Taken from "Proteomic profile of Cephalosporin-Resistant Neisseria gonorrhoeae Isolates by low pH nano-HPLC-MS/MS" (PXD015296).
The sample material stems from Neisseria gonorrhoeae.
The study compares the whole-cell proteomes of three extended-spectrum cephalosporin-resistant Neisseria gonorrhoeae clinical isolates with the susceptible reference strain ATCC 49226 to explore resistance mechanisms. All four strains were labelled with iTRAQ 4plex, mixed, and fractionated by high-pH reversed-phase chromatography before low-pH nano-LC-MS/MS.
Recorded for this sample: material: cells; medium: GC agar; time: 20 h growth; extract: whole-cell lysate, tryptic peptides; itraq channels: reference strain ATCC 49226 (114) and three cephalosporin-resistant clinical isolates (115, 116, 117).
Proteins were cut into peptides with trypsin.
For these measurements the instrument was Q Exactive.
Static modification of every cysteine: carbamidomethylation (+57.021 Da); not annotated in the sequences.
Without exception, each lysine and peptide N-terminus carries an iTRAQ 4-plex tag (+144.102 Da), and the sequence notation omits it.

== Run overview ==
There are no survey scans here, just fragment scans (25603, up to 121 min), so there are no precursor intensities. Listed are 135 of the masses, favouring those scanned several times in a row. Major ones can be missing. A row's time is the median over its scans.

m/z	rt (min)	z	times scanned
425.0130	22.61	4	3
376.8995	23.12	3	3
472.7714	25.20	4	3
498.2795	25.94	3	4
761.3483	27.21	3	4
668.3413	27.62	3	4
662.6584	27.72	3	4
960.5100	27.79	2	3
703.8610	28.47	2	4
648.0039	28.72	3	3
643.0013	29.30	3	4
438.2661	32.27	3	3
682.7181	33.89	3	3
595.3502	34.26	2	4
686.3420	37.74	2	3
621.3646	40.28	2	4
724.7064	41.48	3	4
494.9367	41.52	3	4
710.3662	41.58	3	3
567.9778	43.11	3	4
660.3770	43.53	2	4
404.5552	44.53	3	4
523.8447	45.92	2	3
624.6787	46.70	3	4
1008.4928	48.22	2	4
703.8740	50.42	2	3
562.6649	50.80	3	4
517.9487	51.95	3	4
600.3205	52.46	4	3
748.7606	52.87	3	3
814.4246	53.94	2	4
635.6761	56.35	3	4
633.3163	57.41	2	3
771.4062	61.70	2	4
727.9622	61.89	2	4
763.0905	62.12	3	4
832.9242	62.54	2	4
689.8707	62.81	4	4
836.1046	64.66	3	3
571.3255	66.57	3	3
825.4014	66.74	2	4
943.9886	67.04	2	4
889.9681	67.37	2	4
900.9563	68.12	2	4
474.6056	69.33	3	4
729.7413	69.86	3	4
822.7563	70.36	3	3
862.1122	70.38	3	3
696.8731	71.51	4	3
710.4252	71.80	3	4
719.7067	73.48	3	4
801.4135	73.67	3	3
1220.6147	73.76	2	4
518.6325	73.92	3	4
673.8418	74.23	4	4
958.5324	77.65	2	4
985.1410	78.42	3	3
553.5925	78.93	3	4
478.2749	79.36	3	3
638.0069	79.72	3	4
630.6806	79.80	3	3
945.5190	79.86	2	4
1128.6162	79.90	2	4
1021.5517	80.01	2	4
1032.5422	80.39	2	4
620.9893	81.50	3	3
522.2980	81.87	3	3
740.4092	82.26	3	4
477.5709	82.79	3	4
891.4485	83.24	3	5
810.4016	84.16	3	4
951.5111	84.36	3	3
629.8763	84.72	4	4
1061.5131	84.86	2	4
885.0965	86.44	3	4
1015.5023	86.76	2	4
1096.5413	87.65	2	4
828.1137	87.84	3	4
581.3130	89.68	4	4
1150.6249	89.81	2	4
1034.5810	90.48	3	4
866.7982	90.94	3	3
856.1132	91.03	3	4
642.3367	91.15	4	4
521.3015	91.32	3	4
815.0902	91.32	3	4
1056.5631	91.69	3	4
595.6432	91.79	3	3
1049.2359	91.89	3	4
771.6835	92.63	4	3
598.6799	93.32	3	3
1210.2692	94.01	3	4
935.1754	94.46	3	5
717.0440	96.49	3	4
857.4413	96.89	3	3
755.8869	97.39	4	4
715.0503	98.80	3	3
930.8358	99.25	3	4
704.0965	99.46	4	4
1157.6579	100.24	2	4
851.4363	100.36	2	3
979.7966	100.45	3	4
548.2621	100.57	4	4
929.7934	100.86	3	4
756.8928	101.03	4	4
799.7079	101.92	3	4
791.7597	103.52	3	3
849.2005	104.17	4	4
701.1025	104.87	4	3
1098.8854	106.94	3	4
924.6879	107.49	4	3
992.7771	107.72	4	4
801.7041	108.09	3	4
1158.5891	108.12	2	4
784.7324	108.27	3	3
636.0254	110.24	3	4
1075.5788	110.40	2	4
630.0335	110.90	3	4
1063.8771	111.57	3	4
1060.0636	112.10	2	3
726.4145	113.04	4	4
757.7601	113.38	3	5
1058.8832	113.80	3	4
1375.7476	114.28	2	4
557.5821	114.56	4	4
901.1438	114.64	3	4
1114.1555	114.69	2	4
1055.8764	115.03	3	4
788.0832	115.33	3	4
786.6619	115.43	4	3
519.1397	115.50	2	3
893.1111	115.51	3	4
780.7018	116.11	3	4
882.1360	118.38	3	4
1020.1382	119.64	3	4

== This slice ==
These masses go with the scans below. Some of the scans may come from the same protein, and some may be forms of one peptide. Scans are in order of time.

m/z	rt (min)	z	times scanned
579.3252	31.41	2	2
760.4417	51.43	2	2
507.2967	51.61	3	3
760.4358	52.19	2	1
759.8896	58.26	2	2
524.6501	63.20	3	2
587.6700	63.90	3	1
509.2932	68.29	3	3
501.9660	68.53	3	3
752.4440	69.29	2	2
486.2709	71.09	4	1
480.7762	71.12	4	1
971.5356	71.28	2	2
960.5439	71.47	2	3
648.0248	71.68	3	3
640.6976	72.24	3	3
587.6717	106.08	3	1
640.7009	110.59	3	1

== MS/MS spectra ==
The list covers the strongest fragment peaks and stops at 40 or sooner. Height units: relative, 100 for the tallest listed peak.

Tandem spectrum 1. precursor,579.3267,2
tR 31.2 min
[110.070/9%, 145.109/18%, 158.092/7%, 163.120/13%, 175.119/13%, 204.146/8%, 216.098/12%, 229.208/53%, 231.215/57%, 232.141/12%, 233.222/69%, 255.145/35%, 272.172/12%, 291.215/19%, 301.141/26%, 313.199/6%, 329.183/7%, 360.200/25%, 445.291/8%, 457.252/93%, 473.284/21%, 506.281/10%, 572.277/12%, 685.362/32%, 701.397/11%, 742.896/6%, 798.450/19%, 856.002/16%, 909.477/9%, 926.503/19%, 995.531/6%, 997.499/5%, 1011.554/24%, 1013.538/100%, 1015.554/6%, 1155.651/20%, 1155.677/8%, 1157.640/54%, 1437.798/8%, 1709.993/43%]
Proposed peptide: SQILDGQPR (confidence 90%)
From: Polyribonucleotide nucleotidyltransferase (pnp, Q5F9Q7)
Fragment assignments:
145.109: tag ion
158.092: y1-NH3
175.119: y1
204.146: a1
232.141: b1
255.145: y2-NH3
272.172: y2
360.200: b2
445.291: a3
457.252: y4
473.284: b3
572.277: y5
685.362: y6
701.397: b5
798.450: y7
909.477: y8-NH3
926.503: y8
1157.640: prec

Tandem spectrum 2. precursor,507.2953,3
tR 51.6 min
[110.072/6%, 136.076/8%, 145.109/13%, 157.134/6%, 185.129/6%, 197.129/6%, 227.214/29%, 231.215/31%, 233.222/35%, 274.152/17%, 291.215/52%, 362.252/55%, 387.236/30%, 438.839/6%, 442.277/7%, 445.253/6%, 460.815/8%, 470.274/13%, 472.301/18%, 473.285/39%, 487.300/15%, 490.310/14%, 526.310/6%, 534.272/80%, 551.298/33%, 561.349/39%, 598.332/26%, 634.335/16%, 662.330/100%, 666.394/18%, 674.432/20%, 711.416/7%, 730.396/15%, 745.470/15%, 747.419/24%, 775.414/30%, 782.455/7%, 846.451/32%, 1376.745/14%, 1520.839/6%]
Proposed peptide: EIM(ox)QIALAQAK (confidence 99%)
From: Polyribonucleotide nucleotidyltransferase (pnp, Q5F9Q7)
Fragment assignments:
145.109: tag ion
157.134: int IA-CO
185.129: int IA
274.152: b1
291.215: y1
362.252: y2
387.236: b2
470.274: b3-CH4SO
472.301: y3-H2O
473.285: y3-NH3
490.310: y3
534.272: b3
561.349: y4
598.332: b4-CH4SO
634.335: a4
662.330: b4
674.432: y5
711.416: b5-CH4SO
745.470: y6
747.419: a5
775.414: b5
782.455: b6-CH4SO
846.451: b6

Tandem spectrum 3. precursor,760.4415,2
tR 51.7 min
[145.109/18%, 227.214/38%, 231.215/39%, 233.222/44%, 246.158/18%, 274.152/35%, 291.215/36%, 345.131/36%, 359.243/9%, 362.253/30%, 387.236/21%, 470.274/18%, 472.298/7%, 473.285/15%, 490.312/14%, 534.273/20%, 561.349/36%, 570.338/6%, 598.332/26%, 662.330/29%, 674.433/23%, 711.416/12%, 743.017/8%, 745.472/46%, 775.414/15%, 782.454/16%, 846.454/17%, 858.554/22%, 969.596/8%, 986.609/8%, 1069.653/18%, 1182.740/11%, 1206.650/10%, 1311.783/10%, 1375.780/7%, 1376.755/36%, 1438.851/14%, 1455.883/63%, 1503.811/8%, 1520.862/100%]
The same neutral mass as scan 2, at another charge and at about the same time. Shared peaks include scan 2's b5, b6, y1, y2, y3, y4, y5 and y6.
Proposed peptide: EIM(ox)QIALAQAK (confidence 99%)
From: Polyribonucleotide nucleotidyltransferase (pnp, Q5F9Q7)
Fragment assignments:
145.109: tag ion
246.158: a1
274.152: b1
291.215: y1
359.243: a2
362.253: y2
387.236: b2
470.274: b3-CH4SO
472.298: y3-H2O
473.285: y3-NH3
490.312: y3
534.273: b3
561.349: y4
598.332: b4-CH4SO
662.330: b4
674.433: y5
711.416: b5-CH4SO
745.472: y6
775.414: b5
782.454: b6-CH4SO
846.454: b6
858.554: y7
986.609: y8
1069.653: y9-CH4SO
1182.740: y10-CH4SO

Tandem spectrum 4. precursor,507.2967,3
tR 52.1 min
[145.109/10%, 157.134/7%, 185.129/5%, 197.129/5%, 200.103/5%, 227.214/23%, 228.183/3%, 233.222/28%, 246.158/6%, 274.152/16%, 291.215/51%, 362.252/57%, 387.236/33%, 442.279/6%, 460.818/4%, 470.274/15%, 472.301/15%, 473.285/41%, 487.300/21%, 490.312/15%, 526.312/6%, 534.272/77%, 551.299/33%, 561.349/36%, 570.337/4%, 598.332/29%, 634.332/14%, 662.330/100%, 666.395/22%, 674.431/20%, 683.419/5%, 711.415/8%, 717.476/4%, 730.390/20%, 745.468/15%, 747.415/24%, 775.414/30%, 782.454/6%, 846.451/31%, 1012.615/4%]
The same neutral mass as scan 3, in a different charge state and at about the same time. Recurring here: scan 3's b5, b6, y1, y2, y3, y4, y5 and y6.
Proposed peptide: EIM(ox)QIALAQAK (confidence 99%)
From: Polyribonucleotide nucleotidyltransferase (pnp, Q5F9Q7)
Fragment assignments:
145.109: tag ion
157.134: int IA-CO
185.129: int IA
200.103: int AQ
246.158: a1
274.152: b1
291.215: y1
362.252: y2
387.236: b2
470.274: b3-CH4SO
472.301: y3-H2O
473.285: y3-NH3
490.312: y3
534.272: b3
561.349: y4
598.332: b4-CH4SO
634.332: a4
662.330: b4
674.431: y5
711.415: b5-CH4SO
745.468: y6
747.415: a5
775.414: b5
782.454: b6-CH4SO
846.451: b6

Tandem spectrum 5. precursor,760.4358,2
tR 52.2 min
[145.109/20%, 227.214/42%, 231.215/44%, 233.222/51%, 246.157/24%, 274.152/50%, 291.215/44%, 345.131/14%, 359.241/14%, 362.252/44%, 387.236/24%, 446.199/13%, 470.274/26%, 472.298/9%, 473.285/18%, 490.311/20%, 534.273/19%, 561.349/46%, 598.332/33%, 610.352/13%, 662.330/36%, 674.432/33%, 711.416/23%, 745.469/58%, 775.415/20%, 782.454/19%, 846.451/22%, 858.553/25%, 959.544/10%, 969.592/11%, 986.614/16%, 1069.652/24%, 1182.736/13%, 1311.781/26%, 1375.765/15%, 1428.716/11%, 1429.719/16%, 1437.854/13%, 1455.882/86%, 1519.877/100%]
Same neutral mass as scan 2, at another charge. Shared peaks include that scan's b5, b6, y1, y2, y3, y4, y5 and y6.
Proposed peptide: EIM(ox)QIALAQAK (confidence 90%)
From: Polyribonucleotide nucleotidyltransferase (pnp, Q5F9Q7)
Fragment assignments:
145.109: tag ion
246.157: a1
274.152: b1
291.215: y1
359.241: a2
362.252: y2
387.236: b2
470.274: b3-CH4SO
472.298: y3-H2O
473.285: y3-NH3
490.311: y3
534.273: b3
561.349: y4
598.332: b4-CH4SO
662.330: b4
674.432: y5
711.416: b5-CH4SO
745.469: y6
775.415: b5
782.454: b6-CH4SO
846.451: b6
858.553: y7
959.544: b7
969.592: y8-NH3
986.614: y8
1069.652: y9-CH4SO
1182.736: y10-CH4SO
1519.877: prec

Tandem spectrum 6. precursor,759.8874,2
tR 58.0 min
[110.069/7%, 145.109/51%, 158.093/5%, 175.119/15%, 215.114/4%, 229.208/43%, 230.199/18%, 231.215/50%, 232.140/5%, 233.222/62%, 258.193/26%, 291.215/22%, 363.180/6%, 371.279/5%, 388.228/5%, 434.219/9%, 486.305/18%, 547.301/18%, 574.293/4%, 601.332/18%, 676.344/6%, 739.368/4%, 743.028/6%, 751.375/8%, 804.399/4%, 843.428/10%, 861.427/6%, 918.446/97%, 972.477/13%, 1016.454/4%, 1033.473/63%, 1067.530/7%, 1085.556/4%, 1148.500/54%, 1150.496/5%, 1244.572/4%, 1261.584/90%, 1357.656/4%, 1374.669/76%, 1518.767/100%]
Proposed peptide: IIDDGGQELAMGR (confidence 99%)
From: DUF3418 domain-containing protein (E8M63_10615, A0AAX2TN49)
Fragment assignments:
145.109: tag ion
158.093: y1-NH3
175.119: y1
215.114: y2-NH3
230.199: a1
232.140: y2
258.193: b1
363.180: y3
371.279: b2
434.219: y4
486.305: b3
547.301: y5
601.332: b4
676.344: y6
751.375: prec-NH3 2+
804.399: y7
843.428: b7
861.427: y8
918.446: y9
972.477: b8
1016.454: y10-NH3
1033.473: y10
1085.556: b9
1148.500: y11
1261.584: y12
1518.767: prec

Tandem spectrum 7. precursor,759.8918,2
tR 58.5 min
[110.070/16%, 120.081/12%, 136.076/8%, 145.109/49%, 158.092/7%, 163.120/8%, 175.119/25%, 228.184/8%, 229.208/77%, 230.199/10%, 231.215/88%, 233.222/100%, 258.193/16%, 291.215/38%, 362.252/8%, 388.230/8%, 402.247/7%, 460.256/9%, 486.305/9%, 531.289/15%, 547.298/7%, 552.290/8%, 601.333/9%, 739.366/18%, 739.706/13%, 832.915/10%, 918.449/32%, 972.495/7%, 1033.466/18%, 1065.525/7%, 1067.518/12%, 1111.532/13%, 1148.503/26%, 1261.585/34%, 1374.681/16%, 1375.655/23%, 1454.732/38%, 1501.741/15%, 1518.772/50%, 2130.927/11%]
The same precursor as scan 6. Shared peaks include scan 6's b3, b4, y1, y5, y9, y10, y11 and y12.
Proposed peptide: IIDDGGQELAMGR (confidence 99%)
From: DUF3418 domain-containing protein (E8M63_10615, A0AAX2TN49)
Fragment assignments:
145.109: tag ion
158.092: y1-NH3
175.119: y1
230.199: a1
258.193: b1
486.305: b3
547.298: y5
601.333: b4
918.449: y9
1033.466: y10
1148.503: y11
1261.585: y12
1518.772: prec

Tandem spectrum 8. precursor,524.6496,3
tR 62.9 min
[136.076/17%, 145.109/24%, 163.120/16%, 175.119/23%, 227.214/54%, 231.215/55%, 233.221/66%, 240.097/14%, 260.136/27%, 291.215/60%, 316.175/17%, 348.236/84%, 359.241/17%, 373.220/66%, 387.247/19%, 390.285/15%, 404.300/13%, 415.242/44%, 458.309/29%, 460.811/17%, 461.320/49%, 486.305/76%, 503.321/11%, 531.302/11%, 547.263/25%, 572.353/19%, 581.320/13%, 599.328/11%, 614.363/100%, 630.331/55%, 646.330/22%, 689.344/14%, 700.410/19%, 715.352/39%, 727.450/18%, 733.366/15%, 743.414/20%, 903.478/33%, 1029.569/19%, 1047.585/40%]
Proposed peptide: DLIQIQQQLGK (confidence 99%)
From: DUF3418 domain-containing protein (E8M63_10615, A0AAX2TN49)
Fragment assignments:
145.109: tag ion
260.136: b1
291.215: y1
348.236: y2
373.220: b2
458.309: a3
461.320: y3
486.305: b3
572.353: y4-NH3
614.363: b4
700.410: y5-NH3
727.450: b5
Another precursor seems to contribute: WSEVSVLGAQQAR (3+), giving y1 175.119, b3 547.263, y6 630.331, b4 646.330, b5 733.366, y7 743.414

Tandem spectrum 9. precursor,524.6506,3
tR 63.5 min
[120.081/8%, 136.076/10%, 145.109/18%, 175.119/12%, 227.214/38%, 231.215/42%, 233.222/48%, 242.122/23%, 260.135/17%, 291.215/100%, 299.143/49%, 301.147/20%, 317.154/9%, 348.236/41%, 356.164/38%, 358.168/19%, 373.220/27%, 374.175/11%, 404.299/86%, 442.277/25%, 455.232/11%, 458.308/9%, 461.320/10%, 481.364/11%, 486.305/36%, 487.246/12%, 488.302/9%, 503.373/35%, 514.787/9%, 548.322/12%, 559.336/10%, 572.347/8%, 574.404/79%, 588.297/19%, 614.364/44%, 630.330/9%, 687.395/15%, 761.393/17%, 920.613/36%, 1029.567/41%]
The same precursor as scan 8. Shared peaks include scan 8's b1, b2, b3, b4, y1, y2 and y3.
Proposed peptide: DLIQIQQQLGK (confidence 99%)
From: DUF3418 domain-containing protein (E8M63_10615, A0AAX2TN49)
Fragment assignments:
145.109: tag ion
260.135: b1
291.215: y1
348.236: y2
373.220: b2
458.308: a3
461.320: y3
486.305: b3
572.347: y4-NH3
614.364: b4

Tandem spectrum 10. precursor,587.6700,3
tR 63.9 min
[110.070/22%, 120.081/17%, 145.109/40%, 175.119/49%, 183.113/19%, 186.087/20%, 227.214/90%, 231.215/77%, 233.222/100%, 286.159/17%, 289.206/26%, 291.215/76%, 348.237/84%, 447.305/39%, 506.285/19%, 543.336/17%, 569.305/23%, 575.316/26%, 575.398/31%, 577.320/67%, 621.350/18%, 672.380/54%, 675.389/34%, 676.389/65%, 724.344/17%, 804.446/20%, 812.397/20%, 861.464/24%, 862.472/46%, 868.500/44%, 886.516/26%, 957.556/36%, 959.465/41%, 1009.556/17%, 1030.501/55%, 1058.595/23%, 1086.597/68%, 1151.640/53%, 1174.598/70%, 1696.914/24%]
Proposed peptide: RIEEITAEVEVGK (confidence 99%)
From: Polyribonucleotide nucleotidyltransferase (pnp, Q5F9Q7)
Fragment assignments:
145.109: tag ion
291.215: y1
348.237: y2
447.305: y3
543.336: b3
672.380: b4
868.500: b6-H2O
886.516: b6
957.556: b7
1058.595: a8
1086.597: b8

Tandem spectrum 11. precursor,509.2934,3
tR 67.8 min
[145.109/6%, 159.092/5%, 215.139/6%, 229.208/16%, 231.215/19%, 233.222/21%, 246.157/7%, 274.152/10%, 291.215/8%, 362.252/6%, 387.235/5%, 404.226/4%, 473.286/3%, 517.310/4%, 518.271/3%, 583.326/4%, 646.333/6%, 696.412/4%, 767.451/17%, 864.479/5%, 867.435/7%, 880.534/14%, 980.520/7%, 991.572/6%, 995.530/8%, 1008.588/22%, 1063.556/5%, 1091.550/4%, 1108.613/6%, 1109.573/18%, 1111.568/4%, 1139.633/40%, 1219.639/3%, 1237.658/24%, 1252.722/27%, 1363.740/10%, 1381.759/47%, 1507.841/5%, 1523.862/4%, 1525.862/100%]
Proposed peptide: no reliable match

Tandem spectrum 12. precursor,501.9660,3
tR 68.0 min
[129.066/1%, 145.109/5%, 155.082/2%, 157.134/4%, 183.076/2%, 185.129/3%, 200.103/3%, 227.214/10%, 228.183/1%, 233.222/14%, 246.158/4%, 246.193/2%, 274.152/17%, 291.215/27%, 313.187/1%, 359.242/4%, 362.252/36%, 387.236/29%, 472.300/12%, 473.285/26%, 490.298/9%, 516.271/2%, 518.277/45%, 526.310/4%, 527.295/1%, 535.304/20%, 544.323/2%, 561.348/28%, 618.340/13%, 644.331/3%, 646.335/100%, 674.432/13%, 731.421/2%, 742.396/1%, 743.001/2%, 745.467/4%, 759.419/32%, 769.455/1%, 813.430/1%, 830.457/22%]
Compared with scan 5, this peptide measures about 15.98 Da lighter. Recurring here: that scan's b1, b2, y1, y2, y4, y5 and y6. Shifted by that mass: scan 5's b4 to 646.335, b5 to 759.419, b6 to 830.457.
Proposed peptide: EIMQIALAQAK (confidence 99%)
From: Polyribonucleotide nucleotidyltransferase (pnp, Q5F9Q7)
Fragment assignments:
145.109: tag ion
157.134: int IA-CO
185.129: int IA
200.103: int AQ
246.158: a1
274.152: b1
291.215: y1
313.187: int QIA
359.242: a2
362.252: y2
387.236: b2
472.300: y3-H2O
473.285: y3-NH3
518.277: b3
544.323: y4-NH3
561.348: y4
618.340: a4
646.335: b4
674.432: y5
731.421: a5
742.396: b5-NH3
745.467: y6
759.419: b5
813.430: b6-NH3
830.457: b6

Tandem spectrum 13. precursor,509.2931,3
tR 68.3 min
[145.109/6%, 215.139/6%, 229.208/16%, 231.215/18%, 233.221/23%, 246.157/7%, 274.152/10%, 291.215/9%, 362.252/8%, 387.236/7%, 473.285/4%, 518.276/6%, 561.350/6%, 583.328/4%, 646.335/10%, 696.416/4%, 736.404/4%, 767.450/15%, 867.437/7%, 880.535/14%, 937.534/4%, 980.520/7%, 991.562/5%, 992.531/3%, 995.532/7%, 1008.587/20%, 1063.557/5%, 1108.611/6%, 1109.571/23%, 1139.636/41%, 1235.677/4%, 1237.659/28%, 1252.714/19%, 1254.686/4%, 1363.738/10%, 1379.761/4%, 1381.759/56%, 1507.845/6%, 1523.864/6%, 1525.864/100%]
Proposed peptide: no confident match

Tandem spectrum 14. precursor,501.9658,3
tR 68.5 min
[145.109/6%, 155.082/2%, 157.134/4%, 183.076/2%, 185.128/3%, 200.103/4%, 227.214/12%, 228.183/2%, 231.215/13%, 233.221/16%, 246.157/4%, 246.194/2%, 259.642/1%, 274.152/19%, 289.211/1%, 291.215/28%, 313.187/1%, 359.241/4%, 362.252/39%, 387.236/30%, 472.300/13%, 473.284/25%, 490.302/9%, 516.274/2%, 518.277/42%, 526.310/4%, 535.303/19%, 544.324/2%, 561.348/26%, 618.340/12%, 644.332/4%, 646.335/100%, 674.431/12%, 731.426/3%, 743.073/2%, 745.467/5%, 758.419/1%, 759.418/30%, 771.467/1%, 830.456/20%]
The same precursor as scan 12. Recurring here: that scan's b4, b5, b6, y1, y2, y4, y5 and y6.
Proposed peptide: EIMQIALAQAK (confidence 99%)
From: Polyribonucleotide nucleotidyltransferase (pnp, Q5F9Q7)
Fragment assignments:
145.109: tag ion
157.134: int IA-CO
185.128: int IA
200.103: int AQ
246.157: a1
274.152: b1
291.215: y1
313.187: int QIA
359.241: a2
362.252: y2
387.236: b2
472.300: y3-H2O
473.284: y3-NH3
518.277: b3
544.324: y4-NH3
561.348: y4
618.340: a4
646.335: b4
674.431: y5
731.426: a5
745.467: y6
759.418: b5
830.456: b6

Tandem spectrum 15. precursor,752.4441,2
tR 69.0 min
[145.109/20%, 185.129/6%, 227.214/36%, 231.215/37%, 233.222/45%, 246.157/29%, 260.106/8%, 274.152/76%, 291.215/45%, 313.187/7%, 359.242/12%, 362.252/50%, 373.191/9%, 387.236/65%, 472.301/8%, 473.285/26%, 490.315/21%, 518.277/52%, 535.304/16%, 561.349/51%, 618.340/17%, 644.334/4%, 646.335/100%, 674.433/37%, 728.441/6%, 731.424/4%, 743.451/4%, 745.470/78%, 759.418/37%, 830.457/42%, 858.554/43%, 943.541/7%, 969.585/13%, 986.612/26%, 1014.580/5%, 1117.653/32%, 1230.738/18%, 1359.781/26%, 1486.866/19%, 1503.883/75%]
Same neutral mass as scan 14, in a different charge state. The peaks in common include scan 14's b4, b5, b6, y1, y2, y4, y5 and y6.
Proposed peptide: EIMQIALAQAK (confidence 99%)
From: Polyribonucleotide nucleotidyltransferase (pnp, Q5F9Q7)
Fragment assignments:
145.109: tag ion
185.129: int IA
246.157: a1
260.106: int MQ
274.152: b1
291.215: y1
313.187: int QIA
359.242: a2
362.252: y2
373.191: int IMQ
387.236: b2
472.301: y3-H2O
473.285: y3-NH3
490.315: y3
518.277: b3
561.349: y4
618.340: a4
646.335: b4
674.433: y5
728.441: y6-NH3
731.424: a5
745.470: y6
759.418: b5
830.457: b6
858.554: y7
943.541: b7
969.585: y8-NH3
986.612: y8
1014.580: b8
1117.653: y9
1230.738: y10
1503.883: prec

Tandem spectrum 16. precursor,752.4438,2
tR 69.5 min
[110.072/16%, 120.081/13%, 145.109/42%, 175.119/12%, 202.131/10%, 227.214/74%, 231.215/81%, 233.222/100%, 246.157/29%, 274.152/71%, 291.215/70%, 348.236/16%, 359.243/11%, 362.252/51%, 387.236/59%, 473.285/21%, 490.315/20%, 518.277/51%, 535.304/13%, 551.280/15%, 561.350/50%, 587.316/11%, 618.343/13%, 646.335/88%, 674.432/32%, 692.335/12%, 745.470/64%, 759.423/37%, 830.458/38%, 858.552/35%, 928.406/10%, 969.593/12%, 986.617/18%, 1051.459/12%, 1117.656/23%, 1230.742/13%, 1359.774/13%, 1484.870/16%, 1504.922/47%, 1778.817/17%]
Same precursor as scan 15. Recurring here: that scan's y3, y4, y5, y6, y7, y8, y9 and y10.
Proposed peptide: EIMQIALAQAK (confidence 99%)
From: Polyribonucleotide nucleotidyltransferase (pnp, Q5F9Q7)
Fragment assignments:
145.109: tag ion
246.157: a1
274.152: b1
291.215: y1
359.243: a2
362.252: y2
387.236: b2
473.285: y3-NH3
490.315: y3
518.277: b3
561.350: y4
618.343: a4
646.335: b4
674.432: y5
745.470: y6
759.423: b5
830.458: b6
858.552: y7
969.593: y8-NH3
986.617: y8
1117.656: y9
1230.742: y10

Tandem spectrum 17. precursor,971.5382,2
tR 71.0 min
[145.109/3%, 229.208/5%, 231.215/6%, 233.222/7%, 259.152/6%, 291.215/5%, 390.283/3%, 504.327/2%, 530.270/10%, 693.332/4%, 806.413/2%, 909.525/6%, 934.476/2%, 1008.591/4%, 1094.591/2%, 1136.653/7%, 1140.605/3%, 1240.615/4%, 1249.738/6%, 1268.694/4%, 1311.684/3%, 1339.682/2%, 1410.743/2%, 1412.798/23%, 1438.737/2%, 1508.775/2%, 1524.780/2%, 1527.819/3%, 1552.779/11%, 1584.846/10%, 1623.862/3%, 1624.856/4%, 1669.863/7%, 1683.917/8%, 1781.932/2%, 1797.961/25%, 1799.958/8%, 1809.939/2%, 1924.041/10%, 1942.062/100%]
Proposed peptide: no reliable match

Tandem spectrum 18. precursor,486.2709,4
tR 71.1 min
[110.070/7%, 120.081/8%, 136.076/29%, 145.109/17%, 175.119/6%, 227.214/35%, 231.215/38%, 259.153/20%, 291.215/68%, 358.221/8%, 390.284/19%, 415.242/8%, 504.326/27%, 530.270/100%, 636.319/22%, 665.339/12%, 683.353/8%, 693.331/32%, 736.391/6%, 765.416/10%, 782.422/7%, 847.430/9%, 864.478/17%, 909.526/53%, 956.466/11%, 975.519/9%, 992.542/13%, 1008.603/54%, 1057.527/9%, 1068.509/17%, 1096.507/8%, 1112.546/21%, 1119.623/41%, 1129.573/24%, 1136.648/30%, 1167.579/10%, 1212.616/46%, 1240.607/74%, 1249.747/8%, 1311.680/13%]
Proposed peptide: unidentified

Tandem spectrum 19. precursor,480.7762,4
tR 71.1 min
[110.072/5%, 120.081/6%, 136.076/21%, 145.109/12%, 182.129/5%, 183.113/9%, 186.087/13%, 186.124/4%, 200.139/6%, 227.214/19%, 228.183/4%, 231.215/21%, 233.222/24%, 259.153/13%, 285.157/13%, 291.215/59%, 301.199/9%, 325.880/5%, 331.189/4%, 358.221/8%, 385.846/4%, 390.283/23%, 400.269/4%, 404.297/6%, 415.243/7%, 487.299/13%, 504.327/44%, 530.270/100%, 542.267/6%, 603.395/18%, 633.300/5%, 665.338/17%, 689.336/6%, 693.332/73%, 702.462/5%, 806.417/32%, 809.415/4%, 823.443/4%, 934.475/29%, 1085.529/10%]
Proposed peptide: NVGDYLQVGQVVNVK (confidence 99%)
From: Polyribonucleotide nucleotidyltransferase (pnp, Q5F9Q7)
Fragment assignments:
136.076: immonium Y
145.109: tag ion
186.087: int GQ
259.153: b1
285.157: int QVG
291.215: y1
358.221: b2
390.283: y2
415.243: b3
487.299: y3-NH3
504.327: y3
530.270: b4
603.395: y4
665.338: a5
693.332: b5
702.462: y5
806.417: b6
934.475: b7

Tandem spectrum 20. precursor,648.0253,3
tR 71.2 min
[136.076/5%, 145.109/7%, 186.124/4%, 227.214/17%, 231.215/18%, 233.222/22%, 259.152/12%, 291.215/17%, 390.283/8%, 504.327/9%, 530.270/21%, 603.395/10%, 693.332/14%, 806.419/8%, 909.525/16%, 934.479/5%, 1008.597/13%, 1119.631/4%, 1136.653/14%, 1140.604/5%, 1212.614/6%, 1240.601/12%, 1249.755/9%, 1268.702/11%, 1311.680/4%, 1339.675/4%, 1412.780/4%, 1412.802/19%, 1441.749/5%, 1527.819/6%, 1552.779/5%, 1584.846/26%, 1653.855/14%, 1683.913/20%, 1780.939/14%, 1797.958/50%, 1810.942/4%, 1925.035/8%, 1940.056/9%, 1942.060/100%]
Proposed peptide: unknown

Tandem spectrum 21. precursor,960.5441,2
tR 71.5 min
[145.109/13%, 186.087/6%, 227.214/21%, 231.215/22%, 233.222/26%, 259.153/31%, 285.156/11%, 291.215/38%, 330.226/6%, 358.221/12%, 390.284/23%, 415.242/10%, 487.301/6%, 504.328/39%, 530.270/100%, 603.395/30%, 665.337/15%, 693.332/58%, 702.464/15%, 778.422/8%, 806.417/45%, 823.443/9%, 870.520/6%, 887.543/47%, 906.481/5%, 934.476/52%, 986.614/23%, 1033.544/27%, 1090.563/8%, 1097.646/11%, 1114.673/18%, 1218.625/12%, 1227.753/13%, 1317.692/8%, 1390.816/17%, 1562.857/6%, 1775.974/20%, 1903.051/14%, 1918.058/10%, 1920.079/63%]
The same neutral mass as scan 19, in a different charge state and at about the same time. Shared peaks include scan 19's b5, b6, b7, y1, y2, y3, y4 and y5.
Proposed peptide: NVGDYLQVGQVVNVK (confidence 99%)
From: Polyribonucleotide nucleotidyltransferase (pnp, Q5F9Q7)
Fragment assignments:
145.109: tag ion
186.087: int GQ
259.153: b1
285.156: int QVG
291.215: y1
330.226: a2
358.221: b2
390.284: y2
415.242: b3
487.301: y3-NH3
504.328: y3
530.270: b4
603.395: y4
665.337: a5
693.332: b5
702.464: y5
778.422: a6
806.417: b6
870.520: y7-NH3
887.543: y7
906.481: a7
934.476: b7
986.614: y8
1033.544: b8
1090.563: b9
1097.646: y9-NH3
1114.673: y9
1218.625: b10
1227.753: y10
1317.692: b11
1390.816: y11
1562.857: y13
1920.079: prec

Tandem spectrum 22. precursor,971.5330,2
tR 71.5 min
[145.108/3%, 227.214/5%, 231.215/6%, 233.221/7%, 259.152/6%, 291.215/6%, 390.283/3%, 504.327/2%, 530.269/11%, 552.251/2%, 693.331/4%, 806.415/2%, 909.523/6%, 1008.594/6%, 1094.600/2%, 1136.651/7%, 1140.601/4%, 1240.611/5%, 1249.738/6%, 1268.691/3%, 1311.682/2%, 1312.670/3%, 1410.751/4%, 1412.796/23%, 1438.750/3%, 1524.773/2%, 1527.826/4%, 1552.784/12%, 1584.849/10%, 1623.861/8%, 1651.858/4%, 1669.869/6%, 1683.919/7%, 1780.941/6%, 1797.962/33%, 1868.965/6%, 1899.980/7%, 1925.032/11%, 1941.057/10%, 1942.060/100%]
Proposed peptide: unknown

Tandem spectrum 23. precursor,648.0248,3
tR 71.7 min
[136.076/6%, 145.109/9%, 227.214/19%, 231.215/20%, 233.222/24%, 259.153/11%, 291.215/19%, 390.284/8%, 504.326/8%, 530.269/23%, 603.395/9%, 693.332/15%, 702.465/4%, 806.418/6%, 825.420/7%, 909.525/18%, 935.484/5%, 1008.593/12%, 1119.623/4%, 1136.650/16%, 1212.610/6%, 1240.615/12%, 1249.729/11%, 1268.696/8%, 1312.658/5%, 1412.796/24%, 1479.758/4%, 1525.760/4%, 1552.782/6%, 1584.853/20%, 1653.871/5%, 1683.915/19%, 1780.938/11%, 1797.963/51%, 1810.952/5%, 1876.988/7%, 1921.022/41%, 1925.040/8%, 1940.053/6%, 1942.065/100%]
Proposed peptide: unidentified

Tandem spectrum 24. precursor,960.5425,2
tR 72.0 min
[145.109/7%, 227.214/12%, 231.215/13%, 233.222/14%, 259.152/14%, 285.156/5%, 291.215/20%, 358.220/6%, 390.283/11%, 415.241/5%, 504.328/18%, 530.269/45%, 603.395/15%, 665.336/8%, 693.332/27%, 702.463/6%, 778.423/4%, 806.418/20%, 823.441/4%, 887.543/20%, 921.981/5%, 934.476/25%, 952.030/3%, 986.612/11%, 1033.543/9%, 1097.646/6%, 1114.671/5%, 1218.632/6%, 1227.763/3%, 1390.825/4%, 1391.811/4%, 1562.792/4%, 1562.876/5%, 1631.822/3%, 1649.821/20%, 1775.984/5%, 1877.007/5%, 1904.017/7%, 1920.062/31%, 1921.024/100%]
The same precursor as scan 21. Recurring here: scan 21's y4, y5, y7, y8, y9, y10, y11 and y13.
Proposed peptide: NVGDYLQVGQVVNVK (confidence 99%)
From: Polyribonucleotide nucleotidyltransferase (pnp, Q5F9Q7)
Fragment assignments:
145.109: tag ion
259.152: b1
285.156: int QVG
291.215: y1
358.220: b2
390.283: y2
415.241: b3
504.328: y3
530.269: b4
603.395: y4
665.336: a5
693.332: b5
702.463: y5
778.423: a6
806.418: b6
887.543: y7
934.476: b7
952.030: prec-NH3 2+
986.612: y8
1033.543: b8
1097.646: y9-NH3
1114.671: y9
1218.632: b10
1227.763: y10
1390.825: y11
1562.876: y13

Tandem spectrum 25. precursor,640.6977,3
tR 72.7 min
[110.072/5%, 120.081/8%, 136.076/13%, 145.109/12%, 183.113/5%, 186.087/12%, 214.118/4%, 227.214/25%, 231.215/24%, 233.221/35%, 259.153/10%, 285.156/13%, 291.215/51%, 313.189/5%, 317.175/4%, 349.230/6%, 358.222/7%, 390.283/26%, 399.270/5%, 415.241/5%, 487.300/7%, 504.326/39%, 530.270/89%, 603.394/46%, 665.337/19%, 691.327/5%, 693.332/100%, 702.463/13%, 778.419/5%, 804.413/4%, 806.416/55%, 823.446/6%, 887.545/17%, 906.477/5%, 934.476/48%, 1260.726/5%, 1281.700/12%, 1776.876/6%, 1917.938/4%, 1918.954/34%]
The same neutral mass as scan 24, at another charge. Shared peaks include scan 24's b6, b7, y1, y2, y3, y4, y5 and y7.
Proposed peptide: NVGDYLQVGQVVNVK (confidence 99%)
From: Polyribonucleotide nucleotidyltransferase (pnp, Q5F9Q7)
Fragment assignments:
136.076: immonium Y
145.109: tag ion
186.087: int GQ
214.118: int VN
259.153: b1
285.156: int QVG
291.215: y1
313.189: int VVN
358.222: b2
390.283: y2
415.241: b3
487.300: y3-NH3
504.326: y3
530.270: b4
603.394: y4
665.337: a5
693.332: b5
702.463: y5
778.419: a6
806.416: b6
887.545: y7
906.477: a7
934.476: b7

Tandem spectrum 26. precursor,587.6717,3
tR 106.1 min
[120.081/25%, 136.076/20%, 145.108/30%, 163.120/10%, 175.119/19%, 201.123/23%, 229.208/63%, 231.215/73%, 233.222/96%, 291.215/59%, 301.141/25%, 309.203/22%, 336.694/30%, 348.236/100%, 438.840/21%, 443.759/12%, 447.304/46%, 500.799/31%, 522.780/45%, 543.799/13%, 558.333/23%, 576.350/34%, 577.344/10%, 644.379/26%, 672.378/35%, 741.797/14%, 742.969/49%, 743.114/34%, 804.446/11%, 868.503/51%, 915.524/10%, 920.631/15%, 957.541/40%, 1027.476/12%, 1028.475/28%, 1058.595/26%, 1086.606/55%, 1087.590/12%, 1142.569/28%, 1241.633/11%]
The same precursor as scan 10, but 42 min later. Shared peaks include scan 10's b4, b7, b8, y1, y2 and y3.
Proposed peptide: RIEEITAEVEVGK (confidence 99%)
From: Polyribonucleotide nucleotidyltransferase (pnp, Q5F9Q7)
Fragment assignments:
145.108: tag ion
291.215: y1
336.694: b4 2+
348.236: y2
443.759: b6 2+
447.304: y3
543.799: b8 2+
558.333: y4-H2O
576.350: y4
672.378: b4
804.446: y6
868.503: b6-H2O
957.541: b7
1058.595: a8
1086.606: b8

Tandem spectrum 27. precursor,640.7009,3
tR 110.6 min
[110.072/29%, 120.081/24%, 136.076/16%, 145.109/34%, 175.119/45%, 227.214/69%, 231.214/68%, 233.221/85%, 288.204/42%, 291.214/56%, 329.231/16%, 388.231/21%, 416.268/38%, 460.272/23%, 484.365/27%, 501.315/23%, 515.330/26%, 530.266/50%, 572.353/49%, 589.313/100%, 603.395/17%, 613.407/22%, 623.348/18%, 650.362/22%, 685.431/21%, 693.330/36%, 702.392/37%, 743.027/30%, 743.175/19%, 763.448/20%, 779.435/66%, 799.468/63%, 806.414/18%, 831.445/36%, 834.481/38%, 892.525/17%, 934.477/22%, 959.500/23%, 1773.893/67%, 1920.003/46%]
Same neutral mass as scan 19, in a different charge state, but 39 min later. Shared peaks include scan 19's b4, b5, b6, b7, y1 and y4.
Proposed peptide: NVGDYLQVGQVVNVK (confidence 90%)
From: Polyribonucleotide nucleotidyltransferase (pnp, Q5F9Q7)
Fragment assignments:
136.076: immonium Y
145.109: tag ion
291.214: y1
530.266: b4
603.395: y4
685.431: y5-NH3
693.330: b5
806.414: b6
934.477: b7

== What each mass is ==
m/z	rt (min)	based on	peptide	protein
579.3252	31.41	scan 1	SQILDGQPR	pnp
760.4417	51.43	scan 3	EIM(ox)QIALAQAK	pnp
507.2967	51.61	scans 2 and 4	EIM(ox)QIALAQAK	pnp
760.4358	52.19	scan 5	EIM(ox)QIALAQAK	pnp
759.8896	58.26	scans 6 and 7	IIDDGGQELAMGR	DUF3418 domain-containing protein (A0AAX2TN49)
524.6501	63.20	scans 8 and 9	DLIQIQQQLGK	DUF3418 domain-containing protein (A0AAX2TN49)
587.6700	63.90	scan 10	RIEEITAEVEVGK	pnp
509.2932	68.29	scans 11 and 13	unknown	-
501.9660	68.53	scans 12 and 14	EIMQIALAQAK	pnp
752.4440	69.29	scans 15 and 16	EIMQIALAQAK	pnp
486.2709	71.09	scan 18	unknown	-
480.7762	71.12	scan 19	NVGDYLQVGQVVNVK	pnp
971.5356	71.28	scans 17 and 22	unknown	-
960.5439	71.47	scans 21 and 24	NVGDYLQVGQVVNVK	pnp
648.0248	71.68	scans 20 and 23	unknown	-
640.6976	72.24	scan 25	NVGDYLQVGQVVNVK	pnp
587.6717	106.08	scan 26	RIEEITAEVEVGK	pnp
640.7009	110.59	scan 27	NVGDYLQVGQVVNVK	pnp

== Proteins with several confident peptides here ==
- Scans 1, 2, 3, 4, 5, 10, 12, 14, 15, 16, 19, 21, 24, 25, 26 and 27: 4 peptides of Polyribonucleotide nucleotidyltransferase (pnp, Q5F9Q7). These scans cover residues 308-316, 518-528, 611-623 and 663-677 of its 706 residues.
- Scans 6, 7, 8 and 9: 2 peptides of DUF3418 domain-containing protein (E8M63_10615, A0AAX2TN49). These scans cover residues 758-781 of its 1076 residues.